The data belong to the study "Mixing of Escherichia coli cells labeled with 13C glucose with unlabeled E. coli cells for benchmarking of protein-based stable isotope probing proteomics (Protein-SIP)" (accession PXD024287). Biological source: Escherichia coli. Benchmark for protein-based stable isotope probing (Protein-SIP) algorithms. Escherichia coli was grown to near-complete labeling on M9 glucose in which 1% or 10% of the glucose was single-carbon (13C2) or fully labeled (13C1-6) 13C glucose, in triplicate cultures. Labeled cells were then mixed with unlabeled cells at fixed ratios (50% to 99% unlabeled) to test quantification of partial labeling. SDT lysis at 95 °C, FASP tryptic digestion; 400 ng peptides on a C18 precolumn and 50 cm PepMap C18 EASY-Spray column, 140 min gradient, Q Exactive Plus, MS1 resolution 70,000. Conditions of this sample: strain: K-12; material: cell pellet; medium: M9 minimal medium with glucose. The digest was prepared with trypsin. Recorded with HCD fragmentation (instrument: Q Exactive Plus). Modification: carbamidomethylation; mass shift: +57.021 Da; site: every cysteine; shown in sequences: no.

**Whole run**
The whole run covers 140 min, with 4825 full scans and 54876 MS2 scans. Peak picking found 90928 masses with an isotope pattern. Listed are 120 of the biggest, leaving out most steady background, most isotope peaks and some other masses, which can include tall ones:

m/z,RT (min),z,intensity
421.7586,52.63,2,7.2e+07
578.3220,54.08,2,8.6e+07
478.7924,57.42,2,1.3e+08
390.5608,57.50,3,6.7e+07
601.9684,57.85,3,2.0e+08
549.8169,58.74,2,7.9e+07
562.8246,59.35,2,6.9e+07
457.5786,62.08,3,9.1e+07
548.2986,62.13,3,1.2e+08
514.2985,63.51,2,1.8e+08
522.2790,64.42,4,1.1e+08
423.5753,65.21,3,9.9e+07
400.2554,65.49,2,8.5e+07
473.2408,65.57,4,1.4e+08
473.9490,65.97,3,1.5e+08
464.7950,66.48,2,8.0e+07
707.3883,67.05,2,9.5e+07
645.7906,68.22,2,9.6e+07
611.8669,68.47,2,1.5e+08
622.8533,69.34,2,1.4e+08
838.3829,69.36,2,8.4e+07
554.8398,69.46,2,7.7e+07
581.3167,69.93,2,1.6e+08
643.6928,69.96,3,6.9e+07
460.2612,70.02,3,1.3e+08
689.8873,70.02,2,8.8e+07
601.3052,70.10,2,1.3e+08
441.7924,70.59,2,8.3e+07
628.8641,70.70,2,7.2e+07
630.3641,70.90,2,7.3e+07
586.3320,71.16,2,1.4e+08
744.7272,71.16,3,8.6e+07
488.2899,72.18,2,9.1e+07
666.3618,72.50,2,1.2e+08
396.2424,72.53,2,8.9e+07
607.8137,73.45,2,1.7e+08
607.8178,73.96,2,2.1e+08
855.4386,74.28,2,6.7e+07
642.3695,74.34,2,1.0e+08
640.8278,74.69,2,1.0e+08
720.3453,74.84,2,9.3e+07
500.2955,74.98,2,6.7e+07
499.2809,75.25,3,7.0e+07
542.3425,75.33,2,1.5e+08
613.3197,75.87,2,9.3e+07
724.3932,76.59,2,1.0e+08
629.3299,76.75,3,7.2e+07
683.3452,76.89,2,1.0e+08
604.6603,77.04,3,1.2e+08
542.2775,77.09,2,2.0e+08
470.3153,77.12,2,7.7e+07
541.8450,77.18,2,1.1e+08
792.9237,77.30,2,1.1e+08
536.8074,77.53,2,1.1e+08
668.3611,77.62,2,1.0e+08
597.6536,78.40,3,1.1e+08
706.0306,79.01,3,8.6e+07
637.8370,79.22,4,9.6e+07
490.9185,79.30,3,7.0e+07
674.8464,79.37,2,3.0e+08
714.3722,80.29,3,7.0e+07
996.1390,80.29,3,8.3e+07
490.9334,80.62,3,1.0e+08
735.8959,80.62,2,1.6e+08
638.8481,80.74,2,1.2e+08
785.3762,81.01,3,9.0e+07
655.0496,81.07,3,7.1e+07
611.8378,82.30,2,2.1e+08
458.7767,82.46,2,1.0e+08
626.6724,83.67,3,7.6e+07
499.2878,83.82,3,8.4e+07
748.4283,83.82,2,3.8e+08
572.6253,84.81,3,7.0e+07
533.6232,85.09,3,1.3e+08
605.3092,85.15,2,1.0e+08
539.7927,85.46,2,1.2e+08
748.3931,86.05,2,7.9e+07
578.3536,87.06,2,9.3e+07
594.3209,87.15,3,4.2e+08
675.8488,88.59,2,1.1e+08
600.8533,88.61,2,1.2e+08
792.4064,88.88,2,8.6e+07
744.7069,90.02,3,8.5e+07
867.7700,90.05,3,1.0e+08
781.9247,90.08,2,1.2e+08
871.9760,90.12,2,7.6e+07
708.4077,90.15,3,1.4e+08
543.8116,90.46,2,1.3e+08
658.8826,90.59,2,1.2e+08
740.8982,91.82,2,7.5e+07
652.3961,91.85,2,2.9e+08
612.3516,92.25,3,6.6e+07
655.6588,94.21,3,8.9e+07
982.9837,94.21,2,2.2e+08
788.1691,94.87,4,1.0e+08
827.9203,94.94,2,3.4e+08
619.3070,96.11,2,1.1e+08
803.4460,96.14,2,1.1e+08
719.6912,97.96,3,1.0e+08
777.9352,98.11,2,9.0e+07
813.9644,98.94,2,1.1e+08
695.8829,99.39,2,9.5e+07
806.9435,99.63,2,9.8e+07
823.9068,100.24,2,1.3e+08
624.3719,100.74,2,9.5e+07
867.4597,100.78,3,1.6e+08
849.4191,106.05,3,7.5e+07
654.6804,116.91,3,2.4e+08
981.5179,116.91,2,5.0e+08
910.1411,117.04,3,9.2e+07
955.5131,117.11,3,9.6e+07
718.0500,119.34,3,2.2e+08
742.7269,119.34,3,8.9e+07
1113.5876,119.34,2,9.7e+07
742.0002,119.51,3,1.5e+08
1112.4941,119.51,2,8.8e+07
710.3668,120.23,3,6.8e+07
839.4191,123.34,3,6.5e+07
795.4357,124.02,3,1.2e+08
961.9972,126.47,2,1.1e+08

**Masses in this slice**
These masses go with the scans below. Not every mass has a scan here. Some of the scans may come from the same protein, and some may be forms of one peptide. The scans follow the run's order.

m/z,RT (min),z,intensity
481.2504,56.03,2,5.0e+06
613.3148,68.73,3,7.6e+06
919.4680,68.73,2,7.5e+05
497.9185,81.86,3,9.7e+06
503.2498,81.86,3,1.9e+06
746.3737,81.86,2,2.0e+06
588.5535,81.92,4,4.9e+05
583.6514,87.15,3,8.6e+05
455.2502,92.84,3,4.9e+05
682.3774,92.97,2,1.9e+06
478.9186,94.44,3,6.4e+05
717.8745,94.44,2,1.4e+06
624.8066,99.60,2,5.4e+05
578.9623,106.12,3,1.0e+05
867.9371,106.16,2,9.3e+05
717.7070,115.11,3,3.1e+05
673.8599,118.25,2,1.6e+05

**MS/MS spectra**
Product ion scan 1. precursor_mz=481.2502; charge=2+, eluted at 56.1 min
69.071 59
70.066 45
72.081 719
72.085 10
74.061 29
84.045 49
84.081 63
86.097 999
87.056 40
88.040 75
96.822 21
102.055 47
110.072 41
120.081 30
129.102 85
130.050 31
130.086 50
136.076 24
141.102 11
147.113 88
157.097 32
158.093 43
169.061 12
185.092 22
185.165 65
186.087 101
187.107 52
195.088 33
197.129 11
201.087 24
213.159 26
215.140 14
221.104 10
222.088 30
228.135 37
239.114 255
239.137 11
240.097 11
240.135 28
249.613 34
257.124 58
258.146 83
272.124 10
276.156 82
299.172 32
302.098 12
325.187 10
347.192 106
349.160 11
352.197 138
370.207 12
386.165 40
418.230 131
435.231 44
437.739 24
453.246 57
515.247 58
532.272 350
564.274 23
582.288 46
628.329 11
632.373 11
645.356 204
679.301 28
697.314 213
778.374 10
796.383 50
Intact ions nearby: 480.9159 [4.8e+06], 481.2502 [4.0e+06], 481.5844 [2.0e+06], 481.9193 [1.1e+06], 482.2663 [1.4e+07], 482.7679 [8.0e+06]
Interpreted peaks: none made
Likeliest peptide: unassigned
A peptide near this m/z would explain some peaks: THLTEDVINAAEK, charge 3, m/z 480.92; its peaks: 147.113 = y1, 239.114 = b2, 276.156 = y2, 347.192 = y3, 352.197 = b3, 418.230 = y4, 453.246 = b4, 532.272 = y5, 582.288 = b5, 645.356 = y6, 697.314 = b6, 796.383 = b7

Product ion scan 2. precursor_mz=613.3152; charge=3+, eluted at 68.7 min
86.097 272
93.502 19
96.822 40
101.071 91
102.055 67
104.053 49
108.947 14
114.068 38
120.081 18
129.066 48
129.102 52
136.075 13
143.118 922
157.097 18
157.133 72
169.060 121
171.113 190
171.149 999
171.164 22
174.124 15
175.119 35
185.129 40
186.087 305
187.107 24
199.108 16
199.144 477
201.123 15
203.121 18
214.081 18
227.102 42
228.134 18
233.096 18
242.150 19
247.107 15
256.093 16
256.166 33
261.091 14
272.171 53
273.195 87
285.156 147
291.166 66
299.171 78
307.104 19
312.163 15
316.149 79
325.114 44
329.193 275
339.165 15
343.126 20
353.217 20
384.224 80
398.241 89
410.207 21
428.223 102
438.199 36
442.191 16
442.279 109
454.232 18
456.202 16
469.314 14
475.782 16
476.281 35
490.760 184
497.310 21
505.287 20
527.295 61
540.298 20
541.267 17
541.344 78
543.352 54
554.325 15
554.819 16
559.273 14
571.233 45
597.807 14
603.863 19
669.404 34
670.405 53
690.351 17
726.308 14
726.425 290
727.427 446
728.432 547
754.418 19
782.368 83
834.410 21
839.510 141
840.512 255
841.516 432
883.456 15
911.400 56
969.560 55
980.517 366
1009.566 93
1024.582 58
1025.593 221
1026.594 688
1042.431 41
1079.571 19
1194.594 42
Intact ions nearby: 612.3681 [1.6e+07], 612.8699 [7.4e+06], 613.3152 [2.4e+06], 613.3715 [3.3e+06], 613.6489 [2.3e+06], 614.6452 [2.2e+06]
Interpreted peaks: 86.097 = L/I immonium, 102.055 = E immonium, 129.102 = y1-18, 143.118 = a2, 171.113 = b2, 187.107 = y2-17, 291.166 = y3, 316.149 = int. SLD, 339.165 = b4-18, 410.207 = y4-18, 428.223 = y4, 454.232 = int. PENI, 490.760 = y9^2+, 527.295 = y5, 540.298 = y10^2+, 597.807 = y11^2+, 690.351 = int. PENIVH, 754.418 = y7, 834.410 = y16^2+, 883.456 = y8, 980.517 = y9, 1079.571 = y10, 1194.594 = y11
Likeliest peptide: GIEGSSLDVPENIVHSGK [confident]
From: Nucleotide-binding protein YajQ (yajQ, P0A8E9)
Likely interfering peptide: VVGQLGQVLGPR, charge 2, m/z 611.87; its peaks: 175.119 = y1, 199.144 = b2, 256.166 = b3, 272.171 = y2, 329.193 = y3, 384.224 = b4, 442.279 = y4, 497.310 = b5, 541.344 = y5, 554.325 = b6, 669.404 = y6, 726.425 = y7, 839.510 = y8, 1024.582 = y10

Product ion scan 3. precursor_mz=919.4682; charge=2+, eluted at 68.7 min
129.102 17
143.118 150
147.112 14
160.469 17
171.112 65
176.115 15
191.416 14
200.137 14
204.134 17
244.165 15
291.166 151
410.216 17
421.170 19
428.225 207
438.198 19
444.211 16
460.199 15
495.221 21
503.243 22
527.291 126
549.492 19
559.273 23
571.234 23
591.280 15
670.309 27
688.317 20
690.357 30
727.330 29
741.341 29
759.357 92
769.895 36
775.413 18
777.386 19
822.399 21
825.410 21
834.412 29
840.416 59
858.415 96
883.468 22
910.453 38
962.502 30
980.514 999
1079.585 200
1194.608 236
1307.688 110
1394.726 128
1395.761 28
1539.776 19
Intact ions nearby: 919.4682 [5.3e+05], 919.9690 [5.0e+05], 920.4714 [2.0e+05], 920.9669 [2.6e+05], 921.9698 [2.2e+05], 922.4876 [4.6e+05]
Same neutral mass as scan 2, in a different charge state and at about the same time. Shared peaks include that scan's y3, y4, y5, y8, y9, y10, y11 and y16^2+.
Interpreted peaks: 129.102 = y1-18, 143.118 = a2, 147.112 = y1, 171.112 = b2, 204.134 = y2, 291.166 = y3, 410.216 = y4-18, 428.225 = y4, 444.211 = b5, 527.291 = y5, 690.357 = int. PENIVH, 741.341 = b8-18, 759.357 = b8, 769.895 = y15^2+, 825.410 = y16-18^2+, 834.412 = y16^2+, 840.416 = b9-18, 858.415 = b9, 883.468 = y8, 910.453 = precursor-18^2+, 962.502 = y9-18, 980.514 = y9, 1079.585 = y10, 1194.608 = y11, 1307.688 = y12, 1394.726 = y13
Likeliest peptide: GIEGSSLDVPENIVHSGK [confident]
From: Nucleotide-binding protein YajQ (yajQ, P0A8E9)

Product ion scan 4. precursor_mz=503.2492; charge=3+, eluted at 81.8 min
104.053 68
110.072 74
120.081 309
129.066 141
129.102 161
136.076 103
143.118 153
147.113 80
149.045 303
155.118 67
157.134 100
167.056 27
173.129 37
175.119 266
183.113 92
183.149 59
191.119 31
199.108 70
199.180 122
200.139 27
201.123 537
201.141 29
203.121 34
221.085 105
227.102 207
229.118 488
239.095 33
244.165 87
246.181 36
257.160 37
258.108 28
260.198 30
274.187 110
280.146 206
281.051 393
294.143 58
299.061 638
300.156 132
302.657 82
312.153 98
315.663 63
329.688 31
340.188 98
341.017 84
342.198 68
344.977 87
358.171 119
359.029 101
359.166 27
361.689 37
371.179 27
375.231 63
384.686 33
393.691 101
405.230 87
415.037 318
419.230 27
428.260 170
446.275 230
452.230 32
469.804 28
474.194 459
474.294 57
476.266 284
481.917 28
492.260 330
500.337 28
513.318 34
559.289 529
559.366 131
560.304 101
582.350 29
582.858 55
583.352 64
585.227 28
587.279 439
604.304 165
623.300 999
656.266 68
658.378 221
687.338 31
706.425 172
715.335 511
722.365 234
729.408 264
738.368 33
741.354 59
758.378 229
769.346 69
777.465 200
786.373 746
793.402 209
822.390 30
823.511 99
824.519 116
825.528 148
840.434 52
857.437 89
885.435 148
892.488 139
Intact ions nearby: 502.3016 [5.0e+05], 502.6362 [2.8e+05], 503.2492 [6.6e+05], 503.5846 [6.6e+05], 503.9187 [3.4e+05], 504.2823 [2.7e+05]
Interpreted peaks: 104.053 = M immonium, 175.119 = y1, 203.121 = y3^2+, 257.160 = y2-17, 274.187 = y2, 294.143 = b5^2+, 312.153 = y5^2+, 329.688 = y6-64^2+, 358.171 = b6^2+, 359.166 = b3, 361.689 = y6^2+, 384.686 = b7-18^2+, 393.691 = b7^2+, 405.230 = y3, 474.194 = b4, 476.266 = y4, 481.917 = precursor-64^3+, 587.279 = b5, 623.300 = y5, 687.338 = a6, 715.335 = b6, 722.365 = y6, 729.408 = y7-64, 758.378 = a7, 769.346 = b7-17, 786.373 = b7, 793.402 = y7, 885.435 = b8
Likeliest peptide: SRDDLQAVM(+15.99)AMVR [fairly confident] / SRDDLQAVMAM(+15.99)VR [doubtful]
Positional isomers that this scan does not fully resolve.
From: Nucleotide-binding protein YajQ (yajQ, P0A8E9)
Likely interfering peptide: LDAFLASIR, charge 2, m/z 503.29; its peaks: 229.118 = b2, 300.156 = b3, 446.275 = y4, 560.304 = b5, 706.425 = y6, 777.465 = y7, 892.488 = y8

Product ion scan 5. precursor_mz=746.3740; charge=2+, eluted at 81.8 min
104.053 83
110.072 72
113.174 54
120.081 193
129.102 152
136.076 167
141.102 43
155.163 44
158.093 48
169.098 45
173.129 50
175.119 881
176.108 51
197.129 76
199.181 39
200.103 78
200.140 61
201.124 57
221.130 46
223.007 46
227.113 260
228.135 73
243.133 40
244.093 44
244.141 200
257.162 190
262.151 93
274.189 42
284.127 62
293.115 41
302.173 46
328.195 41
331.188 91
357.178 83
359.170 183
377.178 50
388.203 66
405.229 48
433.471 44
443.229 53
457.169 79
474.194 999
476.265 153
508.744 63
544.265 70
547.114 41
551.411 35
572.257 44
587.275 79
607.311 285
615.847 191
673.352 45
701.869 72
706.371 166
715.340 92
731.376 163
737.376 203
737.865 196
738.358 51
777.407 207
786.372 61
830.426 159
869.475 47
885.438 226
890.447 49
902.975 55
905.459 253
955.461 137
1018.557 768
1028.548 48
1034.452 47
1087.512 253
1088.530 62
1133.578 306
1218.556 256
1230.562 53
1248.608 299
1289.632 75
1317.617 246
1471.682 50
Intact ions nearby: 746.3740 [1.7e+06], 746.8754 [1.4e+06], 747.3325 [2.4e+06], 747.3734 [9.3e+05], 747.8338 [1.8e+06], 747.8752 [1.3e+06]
Compared with scan 4, the neutral mass is about 15.99 Da lighter. The peaks in common include scan 4's b5, b6, b7, b8, y1, y2, y3 and y4. Moved by the same mass: scan 4's y5 to 607.311, y6 to 706.371, y7 to 777.407.
Interpreted peaks: 104.053 = M immonium, 158.093 = y1-17, 175.119 = y1, 200.103 = int. QA, 227.113 = b2-17, 244.141 = b2, 257.162 = y2-17, 274.189 = y2, 357.178 = int. DLQ, 359.170 = b3, 388.203 = y3-17, 405.229 = y3, 443.229 = b8^2+, 457.169 = b4-17, 474.194 = b4, 476.265 = y4, 508.744 = b9^2+, 544.265 = b10^2+, 587.275 = b5, 607.311 = y5, 706.371 = y6, 715.340 = b6, 737.376 = precursor-18^2+, 737.865 = precursor-17^2+, 777.407 = y7, 786.372 = b7, 885.438 = b8, 905.459 = y8, 1018.557 = y9, 1087.512 = b10, 1133.578 = y10, 1218.556 = b11, 1248.608 = y11, 1289.632 = a12, 1317.617 = b12
Likeliest peptide: SRDDLQAVMAMVR [confident]
From: Nucleotide-binding protein YajQ (yajQ, P0A8E9)

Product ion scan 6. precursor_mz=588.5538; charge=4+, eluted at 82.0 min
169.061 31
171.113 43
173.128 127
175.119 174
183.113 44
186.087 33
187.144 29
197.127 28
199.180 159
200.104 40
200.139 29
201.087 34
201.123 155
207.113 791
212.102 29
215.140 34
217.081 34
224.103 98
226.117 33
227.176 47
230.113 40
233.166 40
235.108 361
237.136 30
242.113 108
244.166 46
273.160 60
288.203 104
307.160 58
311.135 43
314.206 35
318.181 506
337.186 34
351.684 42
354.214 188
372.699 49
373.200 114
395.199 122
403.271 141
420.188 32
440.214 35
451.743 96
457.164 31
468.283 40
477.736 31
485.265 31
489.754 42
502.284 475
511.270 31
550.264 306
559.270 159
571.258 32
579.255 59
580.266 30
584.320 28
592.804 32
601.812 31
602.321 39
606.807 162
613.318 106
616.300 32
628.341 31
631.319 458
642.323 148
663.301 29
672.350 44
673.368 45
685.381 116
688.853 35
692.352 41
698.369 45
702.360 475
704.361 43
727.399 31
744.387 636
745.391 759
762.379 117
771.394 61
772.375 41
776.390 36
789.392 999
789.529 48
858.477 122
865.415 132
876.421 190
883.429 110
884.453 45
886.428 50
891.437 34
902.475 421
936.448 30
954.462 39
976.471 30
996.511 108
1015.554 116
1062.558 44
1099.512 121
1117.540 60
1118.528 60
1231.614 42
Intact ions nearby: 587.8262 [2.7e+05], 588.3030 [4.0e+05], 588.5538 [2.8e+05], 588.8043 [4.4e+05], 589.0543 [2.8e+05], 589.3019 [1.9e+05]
Interpreted peaks: none made
Likeliest peptide: unidentified

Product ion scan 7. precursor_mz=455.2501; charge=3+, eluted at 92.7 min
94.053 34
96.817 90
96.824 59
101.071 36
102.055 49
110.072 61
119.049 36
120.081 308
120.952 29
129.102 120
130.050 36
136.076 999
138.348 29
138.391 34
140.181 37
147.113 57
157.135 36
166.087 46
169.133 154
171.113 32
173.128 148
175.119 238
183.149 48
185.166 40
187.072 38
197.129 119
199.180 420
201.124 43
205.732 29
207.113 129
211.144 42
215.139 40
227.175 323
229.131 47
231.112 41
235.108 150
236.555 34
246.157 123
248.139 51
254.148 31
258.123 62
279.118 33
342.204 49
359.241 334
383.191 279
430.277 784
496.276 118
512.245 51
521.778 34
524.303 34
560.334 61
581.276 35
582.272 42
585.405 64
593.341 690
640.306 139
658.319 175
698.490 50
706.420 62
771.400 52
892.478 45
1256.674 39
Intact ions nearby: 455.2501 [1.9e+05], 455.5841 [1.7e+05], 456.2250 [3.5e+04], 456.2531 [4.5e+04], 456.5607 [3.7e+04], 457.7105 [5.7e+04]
Interpreted peaks: 101.071 = a1, 102.055 = E immonium, 120.081 = F immonium, 136.076 = Y immonium, 169.133 = int. PV-28, 175.119 = y1, 187.072 = int. GE, 197.129 = int. PV, 207.113 = int. YA-28, 229.131 = y2-17, 235.108 = int. YA, 246.157 = y2, 248.139 = a2, 254.148 = int. PVG, 258.123 = b2-18, 359.241 = y3, 383.191 = int. PVGE, 430.277 = y4, 496.276 = y9^2+, 512.245 = b5-17, 593.341 = y5, 640.306 = b6-18, 658.319 = b6, 706.420 = y6, 771.400 = b7, 892.478 = y8
Likeliest peptide: QFPVGEIYALAR [confident]
From: USG-1 protein (usg, P08390)

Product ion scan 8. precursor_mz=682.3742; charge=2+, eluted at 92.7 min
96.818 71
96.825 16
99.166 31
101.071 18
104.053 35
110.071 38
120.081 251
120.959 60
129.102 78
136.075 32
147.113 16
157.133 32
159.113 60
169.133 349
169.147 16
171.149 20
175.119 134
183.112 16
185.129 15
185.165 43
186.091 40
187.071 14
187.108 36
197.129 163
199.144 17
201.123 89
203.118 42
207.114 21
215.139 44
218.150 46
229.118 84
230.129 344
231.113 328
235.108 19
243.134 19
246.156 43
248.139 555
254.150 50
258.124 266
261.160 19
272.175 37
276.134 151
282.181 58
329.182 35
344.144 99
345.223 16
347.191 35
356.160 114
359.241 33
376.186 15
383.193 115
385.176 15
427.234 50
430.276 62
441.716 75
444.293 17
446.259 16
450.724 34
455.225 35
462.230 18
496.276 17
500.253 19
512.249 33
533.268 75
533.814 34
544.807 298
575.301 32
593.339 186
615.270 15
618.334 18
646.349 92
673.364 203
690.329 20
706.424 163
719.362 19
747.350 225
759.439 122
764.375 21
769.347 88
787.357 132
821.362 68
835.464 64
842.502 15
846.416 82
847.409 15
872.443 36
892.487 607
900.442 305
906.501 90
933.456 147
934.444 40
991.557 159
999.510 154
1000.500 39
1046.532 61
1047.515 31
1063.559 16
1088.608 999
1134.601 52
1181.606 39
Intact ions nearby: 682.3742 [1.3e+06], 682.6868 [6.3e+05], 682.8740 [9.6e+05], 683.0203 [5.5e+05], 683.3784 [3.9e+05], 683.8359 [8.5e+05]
The same neutral mass as scan 7, at another charge and at about the same time. Recurring here: that scan's y1, y2, y3, y4, y5, y6, y8 and y9^2+.
Interpreted peaks: 101.071 = a1, 120.081 = F immonium, 136.075 = Y immonium, 157.133 = int. AL-28, 169.133 = int. PV-28, 175.119 = y1, 185.129 = int. AL, 187.071 = int. GE, 197.129 = int. PV, 207.114 = int. YA-28, 215.139 = int. EI-28, 235.108 = int. YA, 243.134 = int. EI, 246.156 = y2, 248.139 = a2, 254.150 = int. PVG, 258.124 = b2-18, 276.134 = b2, 356.160 = b3-17, 359.241 = y3, 383.193 = int. PVGE, 430.276 = y4, 455.225 = b4-17, 496.276 = y9^2+, 512.249 = b5-17, 544.807 = y10^2+, 593.339 = y5, 673.364 = precursor-18^2+, 706.424 = y6, 835.464 = y7, 892.487 = y8, 991.557 = y9, 1088.608 = y10
Likeliest peptide: QFPVGEIYALAR [confident]
From: USG-1 protein (usg, P08390)
Likely interfering peptide: DRVEDATLVLSVGDEVEAK, charge 3, m/z 682.35; its peaks: 147.113 = y1, 218.150 = y2, 347.191 = y3, 446.259 = y4, 575.301 = y5, 615.270 = b5, 690.329 = y6, 747.350 = y7, 787.357 = b7, 846.416 = y8, 900.442 = b8, 933.456 = y9, 999.510 = b9, 1046.532 = y10

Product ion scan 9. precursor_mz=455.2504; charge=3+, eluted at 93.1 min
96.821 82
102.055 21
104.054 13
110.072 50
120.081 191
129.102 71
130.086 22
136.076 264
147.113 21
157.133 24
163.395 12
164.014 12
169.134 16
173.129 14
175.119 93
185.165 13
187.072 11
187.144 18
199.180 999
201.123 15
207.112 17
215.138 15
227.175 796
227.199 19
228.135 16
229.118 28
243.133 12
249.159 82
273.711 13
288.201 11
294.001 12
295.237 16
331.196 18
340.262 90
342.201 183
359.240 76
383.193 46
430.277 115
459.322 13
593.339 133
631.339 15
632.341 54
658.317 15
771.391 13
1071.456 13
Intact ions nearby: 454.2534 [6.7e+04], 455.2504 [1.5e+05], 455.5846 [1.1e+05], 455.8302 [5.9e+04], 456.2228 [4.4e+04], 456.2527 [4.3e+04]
Same precursor as scan 7 and at about the same time. Shared peaks include scan 7's b6, y1, y3, y4 and y5.
Interpreted peaks: 102.055 = E immonium, 120.081 = F immonium, 136.076 = Y immonium, 175.119 = y1, 359.240 = y3, 383.193 = int. PVGE, 430.277 = y4, 593.339 = y5, 658.317 = b6
Likeliest peptide: QFPVGEIYALAR [fairly confident]
From: USG-1 protein (usg, P08390)

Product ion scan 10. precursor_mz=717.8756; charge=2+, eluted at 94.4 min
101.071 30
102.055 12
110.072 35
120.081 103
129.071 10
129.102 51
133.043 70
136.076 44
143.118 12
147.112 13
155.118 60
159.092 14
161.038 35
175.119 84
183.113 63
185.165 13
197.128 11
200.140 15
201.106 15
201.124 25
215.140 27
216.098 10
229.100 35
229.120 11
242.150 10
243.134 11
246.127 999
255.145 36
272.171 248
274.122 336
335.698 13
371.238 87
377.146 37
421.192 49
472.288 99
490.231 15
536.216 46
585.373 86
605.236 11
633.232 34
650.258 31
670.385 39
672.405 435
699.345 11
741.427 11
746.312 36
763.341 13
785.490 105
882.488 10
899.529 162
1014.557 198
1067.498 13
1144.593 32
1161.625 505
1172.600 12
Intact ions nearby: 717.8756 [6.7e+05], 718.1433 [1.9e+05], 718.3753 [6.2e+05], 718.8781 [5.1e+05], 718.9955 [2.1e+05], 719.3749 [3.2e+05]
Interpreted peaks: 120.081 = F immonium, 133.043 = a1, 175.119 = y1, 183.113 = int. IS-18, 197.128 = int. VP, 201.124 = int. IS, 215.140 = int. LT, 246.127 = a2, 255.145 = y2-17, 272.171 = y2, 274.122 = b2, 371.238 = y3, 377.146 = int. FDN, 421.192 = b3, 472.288 = y4, 490.231 = int. IFDN, 536.216 = b4, 585.373 = y5, 633.232 = b5-17, 650.258 = b5, 672.405 = y6, 746.312 = b6-17, 763.341 = b6, 785.490 = y7, 899.529 = y8, 1014.557 = y9, 1144.593 = y10-17, 1161.625 = y10
Likeliest peptide: CIFDNISLTVPR [confident]
From: Intermembrane phospholipid transport system ATP-binding protein MlaF (mlaF, P63388)

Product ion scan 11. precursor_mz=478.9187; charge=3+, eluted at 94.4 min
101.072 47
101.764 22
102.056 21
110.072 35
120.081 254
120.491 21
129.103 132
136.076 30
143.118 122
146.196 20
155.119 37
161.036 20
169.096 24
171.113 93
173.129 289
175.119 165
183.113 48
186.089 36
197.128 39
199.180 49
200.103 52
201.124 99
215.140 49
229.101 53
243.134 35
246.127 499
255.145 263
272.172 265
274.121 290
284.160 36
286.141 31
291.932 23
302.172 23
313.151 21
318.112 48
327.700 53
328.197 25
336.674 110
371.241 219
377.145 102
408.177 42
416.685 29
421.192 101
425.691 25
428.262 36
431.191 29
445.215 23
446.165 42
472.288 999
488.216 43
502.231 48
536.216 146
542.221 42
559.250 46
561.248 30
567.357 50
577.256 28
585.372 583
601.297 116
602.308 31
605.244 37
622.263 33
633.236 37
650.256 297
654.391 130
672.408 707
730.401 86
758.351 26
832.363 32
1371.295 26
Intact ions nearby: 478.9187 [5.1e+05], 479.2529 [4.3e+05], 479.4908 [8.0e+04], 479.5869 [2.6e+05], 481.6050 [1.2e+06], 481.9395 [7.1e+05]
The same neutral mass as scan 10, in a different charge state and at about the same time. Shared peaks include that scan's b4, b5, y1, y2, y3, y4, y5 and y6.
Interpreted peaks: 120.081 = F immonium, 173.129 = int. IS-28, 175.119 = y1, 183.113 = int. IS-18, 197.128 = int. VP, 201.124 = int. IS, 215.140 = int. LT, 246.127 = a2, 255.145 = y2-17, 272.172 = y2, 274.121 = b2, 284.160 = int. SLT-18, 302.172 = int. SLT, 327.700 = y6-18^2+, 328.197 = y6-17^2+, 371.241 = y3, 377.145 = int. FDN, 421.192 = b3, 472.288 = y4, 536.216 = b4, 567.357 = y5-18, 585.372 = y5, 622.263 = a5, 633.236 = b5-17, 650.256 = b5, 654.391 = y6-18, 672.408 = y6, 832.363 = b7-18
Likeliest peptide: CIFDNISLTVPR [confident]
From: Intermembrane phospholipid transport system ATP-binding protein MlaF (mlaF, P63388)

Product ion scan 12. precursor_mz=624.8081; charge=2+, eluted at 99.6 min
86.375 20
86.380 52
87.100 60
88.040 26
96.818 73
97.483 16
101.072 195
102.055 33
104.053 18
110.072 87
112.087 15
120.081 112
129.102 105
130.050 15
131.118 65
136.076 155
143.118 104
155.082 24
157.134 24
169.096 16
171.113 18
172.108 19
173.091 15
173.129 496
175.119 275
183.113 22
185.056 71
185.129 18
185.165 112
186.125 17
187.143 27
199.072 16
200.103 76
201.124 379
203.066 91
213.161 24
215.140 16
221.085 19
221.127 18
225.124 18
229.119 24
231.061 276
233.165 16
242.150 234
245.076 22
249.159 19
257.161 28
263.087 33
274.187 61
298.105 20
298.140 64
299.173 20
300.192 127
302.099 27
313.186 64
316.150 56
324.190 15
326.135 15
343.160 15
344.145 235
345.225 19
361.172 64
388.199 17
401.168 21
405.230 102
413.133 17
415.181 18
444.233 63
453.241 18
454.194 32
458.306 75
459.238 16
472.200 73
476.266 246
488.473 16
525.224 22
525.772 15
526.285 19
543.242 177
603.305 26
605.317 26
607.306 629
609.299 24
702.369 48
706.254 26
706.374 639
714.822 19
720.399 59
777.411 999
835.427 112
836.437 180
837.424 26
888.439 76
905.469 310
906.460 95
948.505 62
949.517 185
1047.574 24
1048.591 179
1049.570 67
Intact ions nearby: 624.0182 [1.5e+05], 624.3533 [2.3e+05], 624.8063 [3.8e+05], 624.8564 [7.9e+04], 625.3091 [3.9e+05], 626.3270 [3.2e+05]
Relative to scan 5, the neutral mass is about 243.13 Da lighter. Shared peaks include scan 5's y1, y2, y3, y4, y5, y6, y7 and y8. Moved by the same mass: that scan's b4 to 231.061 (b2 here), b5 to 344.145 (b3 here), b6 to 472.200 (b4 here), b7 to 543.242 (b5 here).
Interpreted peaks: 88.040 = a1, 101.072 = Q immonium, 104.053 = M immonium, 112.087 = R-17 immonium, 143.118 = int. AV-28, 171.113 = int. AV, 172.108 = int. QA-28, 175.119 = y1, 200.103 = int. QA, 201.124 = int. DL-28, 203.066 = a2, 229.119 = int. DL, 231.061 = b2, 242.150 = int. LQ, 257.161 = y2-17, 274.187 = y2, 299.173 = int. QAV, 313.186 = int. LQA, 316.150 = a3, 326.135 = b3-18, 344.145 = b3, 388.199 = y3-17, 405.230 = y3, 453.241 = y8^2+, 454.194 = b4-18, 459.238 = y4-17, 472.200 = b4, 476.266 = y4, 543.242 = b5, 607.306 = y5, 706.374 = y6, 777.411 = y7, 888.439 = y8-17, 905.469 = y8
Likeliest peptide: DDLQAVMAMVR [confident]
From: Nucleotide-binding protein YajQ (yajQ, P0A8E9)

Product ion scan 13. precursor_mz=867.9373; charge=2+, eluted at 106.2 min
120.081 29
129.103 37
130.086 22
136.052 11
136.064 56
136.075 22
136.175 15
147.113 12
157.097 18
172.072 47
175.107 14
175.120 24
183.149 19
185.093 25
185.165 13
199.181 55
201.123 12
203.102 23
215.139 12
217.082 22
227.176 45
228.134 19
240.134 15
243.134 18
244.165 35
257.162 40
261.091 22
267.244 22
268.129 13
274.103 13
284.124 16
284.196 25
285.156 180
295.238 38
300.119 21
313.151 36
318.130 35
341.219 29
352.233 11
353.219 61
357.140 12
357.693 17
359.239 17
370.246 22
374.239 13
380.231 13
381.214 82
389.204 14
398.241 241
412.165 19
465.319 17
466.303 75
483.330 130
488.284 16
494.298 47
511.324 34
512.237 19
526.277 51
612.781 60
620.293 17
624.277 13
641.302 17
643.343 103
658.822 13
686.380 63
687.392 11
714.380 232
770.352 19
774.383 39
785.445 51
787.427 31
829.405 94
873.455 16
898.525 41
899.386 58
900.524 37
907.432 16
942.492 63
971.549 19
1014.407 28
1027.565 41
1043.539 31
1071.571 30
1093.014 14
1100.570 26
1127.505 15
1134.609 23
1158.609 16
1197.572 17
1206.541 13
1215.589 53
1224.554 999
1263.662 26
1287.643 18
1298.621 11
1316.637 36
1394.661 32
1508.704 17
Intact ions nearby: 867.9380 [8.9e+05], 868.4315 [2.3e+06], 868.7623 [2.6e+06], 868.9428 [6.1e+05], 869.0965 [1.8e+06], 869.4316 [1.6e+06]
Interpreted peaks: 120.081 = F immonium, 172.072 = int. NG, 175.120 = y1, 199.181 = a2, 227.176 = b2, 228.134 = int. LN, 285.156 = int. LNG, 341.219 = b3, 370.246 = a4, 380.231 = b4-18, 381.214 = b4-17, 398.241 = b4, 483.330 = a5, 494.298 = b5-17, 511.324 = b5, 526.277 = y4, 612.781 = y10^2+, 624.277 = y5-17, 641.302 = y5, 770.352 = y6, 899.386 = y7, 1127.505 = y9, 1206.541 = y10-18, 1224.554 = y10, 1394.661 = y12, 1508.704 = y13
Likeliest peptide: LLNGIPIDEEDFFGR [confident]
From: USG-1 protein (usg, P08390)

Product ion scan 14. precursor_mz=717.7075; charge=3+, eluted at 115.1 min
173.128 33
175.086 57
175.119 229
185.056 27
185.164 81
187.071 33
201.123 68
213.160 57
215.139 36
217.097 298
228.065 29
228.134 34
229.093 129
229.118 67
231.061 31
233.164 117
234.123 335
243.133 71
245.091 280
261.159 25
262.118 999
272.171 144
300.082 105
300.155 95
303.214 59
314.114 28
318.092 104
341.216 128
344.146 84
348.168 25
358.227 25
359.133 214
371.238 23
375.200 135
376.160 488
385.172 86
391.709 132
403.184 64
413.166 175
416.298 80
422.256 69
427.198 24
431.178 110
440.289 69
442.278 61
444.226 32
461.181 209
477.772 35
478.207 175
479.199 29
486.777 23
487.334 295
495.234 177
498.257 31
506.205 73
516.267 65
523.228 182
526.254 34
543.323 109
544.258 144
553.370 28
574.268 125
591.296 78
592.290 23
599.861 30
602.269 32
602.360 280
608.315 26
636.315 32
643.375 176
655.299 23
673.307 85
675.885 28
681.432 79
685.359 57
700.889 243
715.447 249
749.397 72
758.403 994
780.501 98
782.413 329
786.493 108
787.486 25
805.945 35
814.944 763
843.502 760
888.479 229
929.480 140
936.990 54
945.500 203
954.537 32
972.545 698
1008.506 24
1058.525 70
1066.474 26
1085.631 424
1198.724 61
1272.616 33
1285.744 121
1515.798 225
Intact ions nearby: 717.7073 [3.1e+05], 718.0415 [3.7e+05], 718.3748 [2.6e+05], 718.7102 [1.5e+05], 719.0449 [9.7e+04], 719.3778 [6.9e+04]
Interpreted peaks: 173.128 = int. SL-28, 175.119 = y1, 187.071 = int. EG, 201.123 = int. SL, 215.139 = int. LE-28, 228.134 = int. IN, 229.093 = int. NN, 229.118 = int. ID, 233.164 = int. FI-28, 234.123 = a2, 243.133 = int. LE, 245.091 = b2-17, 261.159 = int. FI, 262.118 = b2, 300.155 = int. LEG, 303.214 = y2, 348.168 = a3, 358.227 = y6^2+, 359.133 = b3-17, 375.200 = int. NFI, 376.160 = b3, 416.298 = y3, 422.256 = y8^2+, 477.772 = y9-18^2+, 486.777 = y9^2+, 487.334 = y4, 495.234 = a4, 506.205 = b4-17, 523.228 = b4, 543.323 = y10^2+, 599.861 = y11^2+, 602.360 = y5, 608.315 = a5, 636.315 = b5, 643.375 = y12^2+, 700.889 = y13^2+, 715.447 = y6, 749.397 = y14-17^2+, 786.493 = y7, 805.945 = y15-17^2+, 843.502 = y8, 954.537 = y9-18, 972.545 = y9, 1085.631 = y10, 1198.724 = y11, 1285.744 = y12
Likeliest peptide: FNNFINDSLLEGAIDALKR picked at isotope +1 [fairly confident]
From: 6,7-dimethyl-8-ribityllumazine synthase (ribH, P61717)

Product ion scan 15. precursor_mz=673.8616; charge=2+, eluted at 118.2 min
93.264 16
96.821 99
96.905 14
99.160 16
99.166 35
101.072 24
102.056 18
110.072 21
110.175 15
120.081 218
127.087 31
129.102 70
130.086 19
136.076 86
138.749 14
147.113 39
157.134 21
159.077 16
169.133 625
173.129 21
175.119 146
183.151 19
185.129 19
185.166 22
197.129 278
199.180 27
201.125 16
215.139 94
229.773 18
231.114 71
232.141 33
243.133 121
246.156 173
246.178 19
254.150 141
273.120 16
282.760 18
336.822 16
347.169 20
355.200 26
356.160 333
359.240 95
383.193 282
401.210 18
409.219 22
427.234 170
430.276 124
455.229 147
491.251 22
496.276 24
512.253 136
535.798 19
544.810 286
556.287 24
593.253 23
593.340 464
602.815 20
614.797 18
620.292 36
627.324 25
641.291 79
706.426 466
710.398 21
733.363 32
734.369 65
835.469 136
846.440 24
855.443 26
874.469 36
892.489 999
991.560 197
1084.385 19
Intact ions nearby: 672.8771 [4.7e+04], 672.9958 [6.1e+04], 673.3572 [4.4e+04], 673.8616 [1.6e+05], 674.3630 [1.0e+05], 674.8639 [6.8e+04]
Relative to scan 7, the neutral mass is about 17.02 Da lighter. The peaks in common include scan 7's y1, y2, y3, y4, y5, y6, y8 and y9^2+. Moved by the same mass: that scan's b6 to 641.291.
Interpreted peaks: 101.072 = Q immonium, 102.056 = E immonium, 120.081 = F immonium, 136.076 = Y immonium, 157.134 = int. AL-28, 169.133 = int. PV-28, 175.119 = y1, 185.129 = int. AL, 197.129 = int. PV, 215.139 = int. EI-28, 231.114 = a2, 243.133 = int. EI, 246.156 = y2, 254.150 = int. PVG, 356.160 = b3, 359.240 = y3, 383.193 = int. PVGE, 427.234 = a4, 430.276 = y4, 455.229 = b4, 496.276 = y9^2+, 512.253 = b5, 535.798 = y10-18^2+, 544.810 = y10^2+, 593.340 = y5, 641.291 = b6, 706.426 = y6, 835.469 = y7, 874.469 = y8-18, 892.489 = y8, 991.560 = y9
Likeliest peptide: (-17.03)-QFPVGEIYALAR [confident]
From: USG-1 protein (usg, P08390)

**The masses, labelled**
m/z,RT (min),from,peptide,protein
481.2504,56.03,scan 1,unassigned,-
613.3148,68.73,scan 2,GIEGSSLDVPENIVHSGK,yajQ
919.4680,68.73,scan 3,GIEGSSLDVPENIVHSGK,yajQ
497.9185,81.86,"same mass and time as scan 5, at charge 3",SRDDLQAVMAMVR,yajQ
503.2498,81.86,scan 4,SRDDLQAVM(+15.99)AMVR (site uncertain),yajQ
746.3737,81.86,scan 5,SRDDLQAVMAMVR,yajQ
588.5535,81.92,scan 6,unassigned,-
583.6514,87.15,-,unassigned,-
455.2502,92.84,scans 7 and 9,QFPVGEIYALAR,usg
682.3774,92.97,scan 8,QFPVGEIYALAR,usg
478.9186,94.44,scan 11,CIFDNISLTVPR,mlaF
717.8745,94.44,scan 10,CIFDNISLTVPR,mlaF
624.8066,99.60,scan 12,DDLQAVMAMVR,yajQ
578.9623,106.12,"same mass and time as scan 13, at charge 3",LLNGIPIDEEDFFGR,usg
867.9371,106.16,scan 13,LLNGIPIDEEDFFGR,usg
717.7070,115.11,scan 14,FNNFINDSLLEGAIDALKR picked at isotope +1,ribH
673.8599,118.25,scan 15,(-17.03)-QFPVGEIYALAR,usg

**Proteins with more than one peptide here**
- Scans 2, 3, 4, 5 and 12: 3 peptides of Nucleotide-binding protein YajQ (yajQ, P0A8E9). These scans cover residues 73-90 and 136-148 of its 163 residues.
- Scans 7, 8, 9, 13 and 15: 2 peptides of USG-1 protein (usg, P08390). These scans cover residues 28-39 and 179-193 of its 337 residues.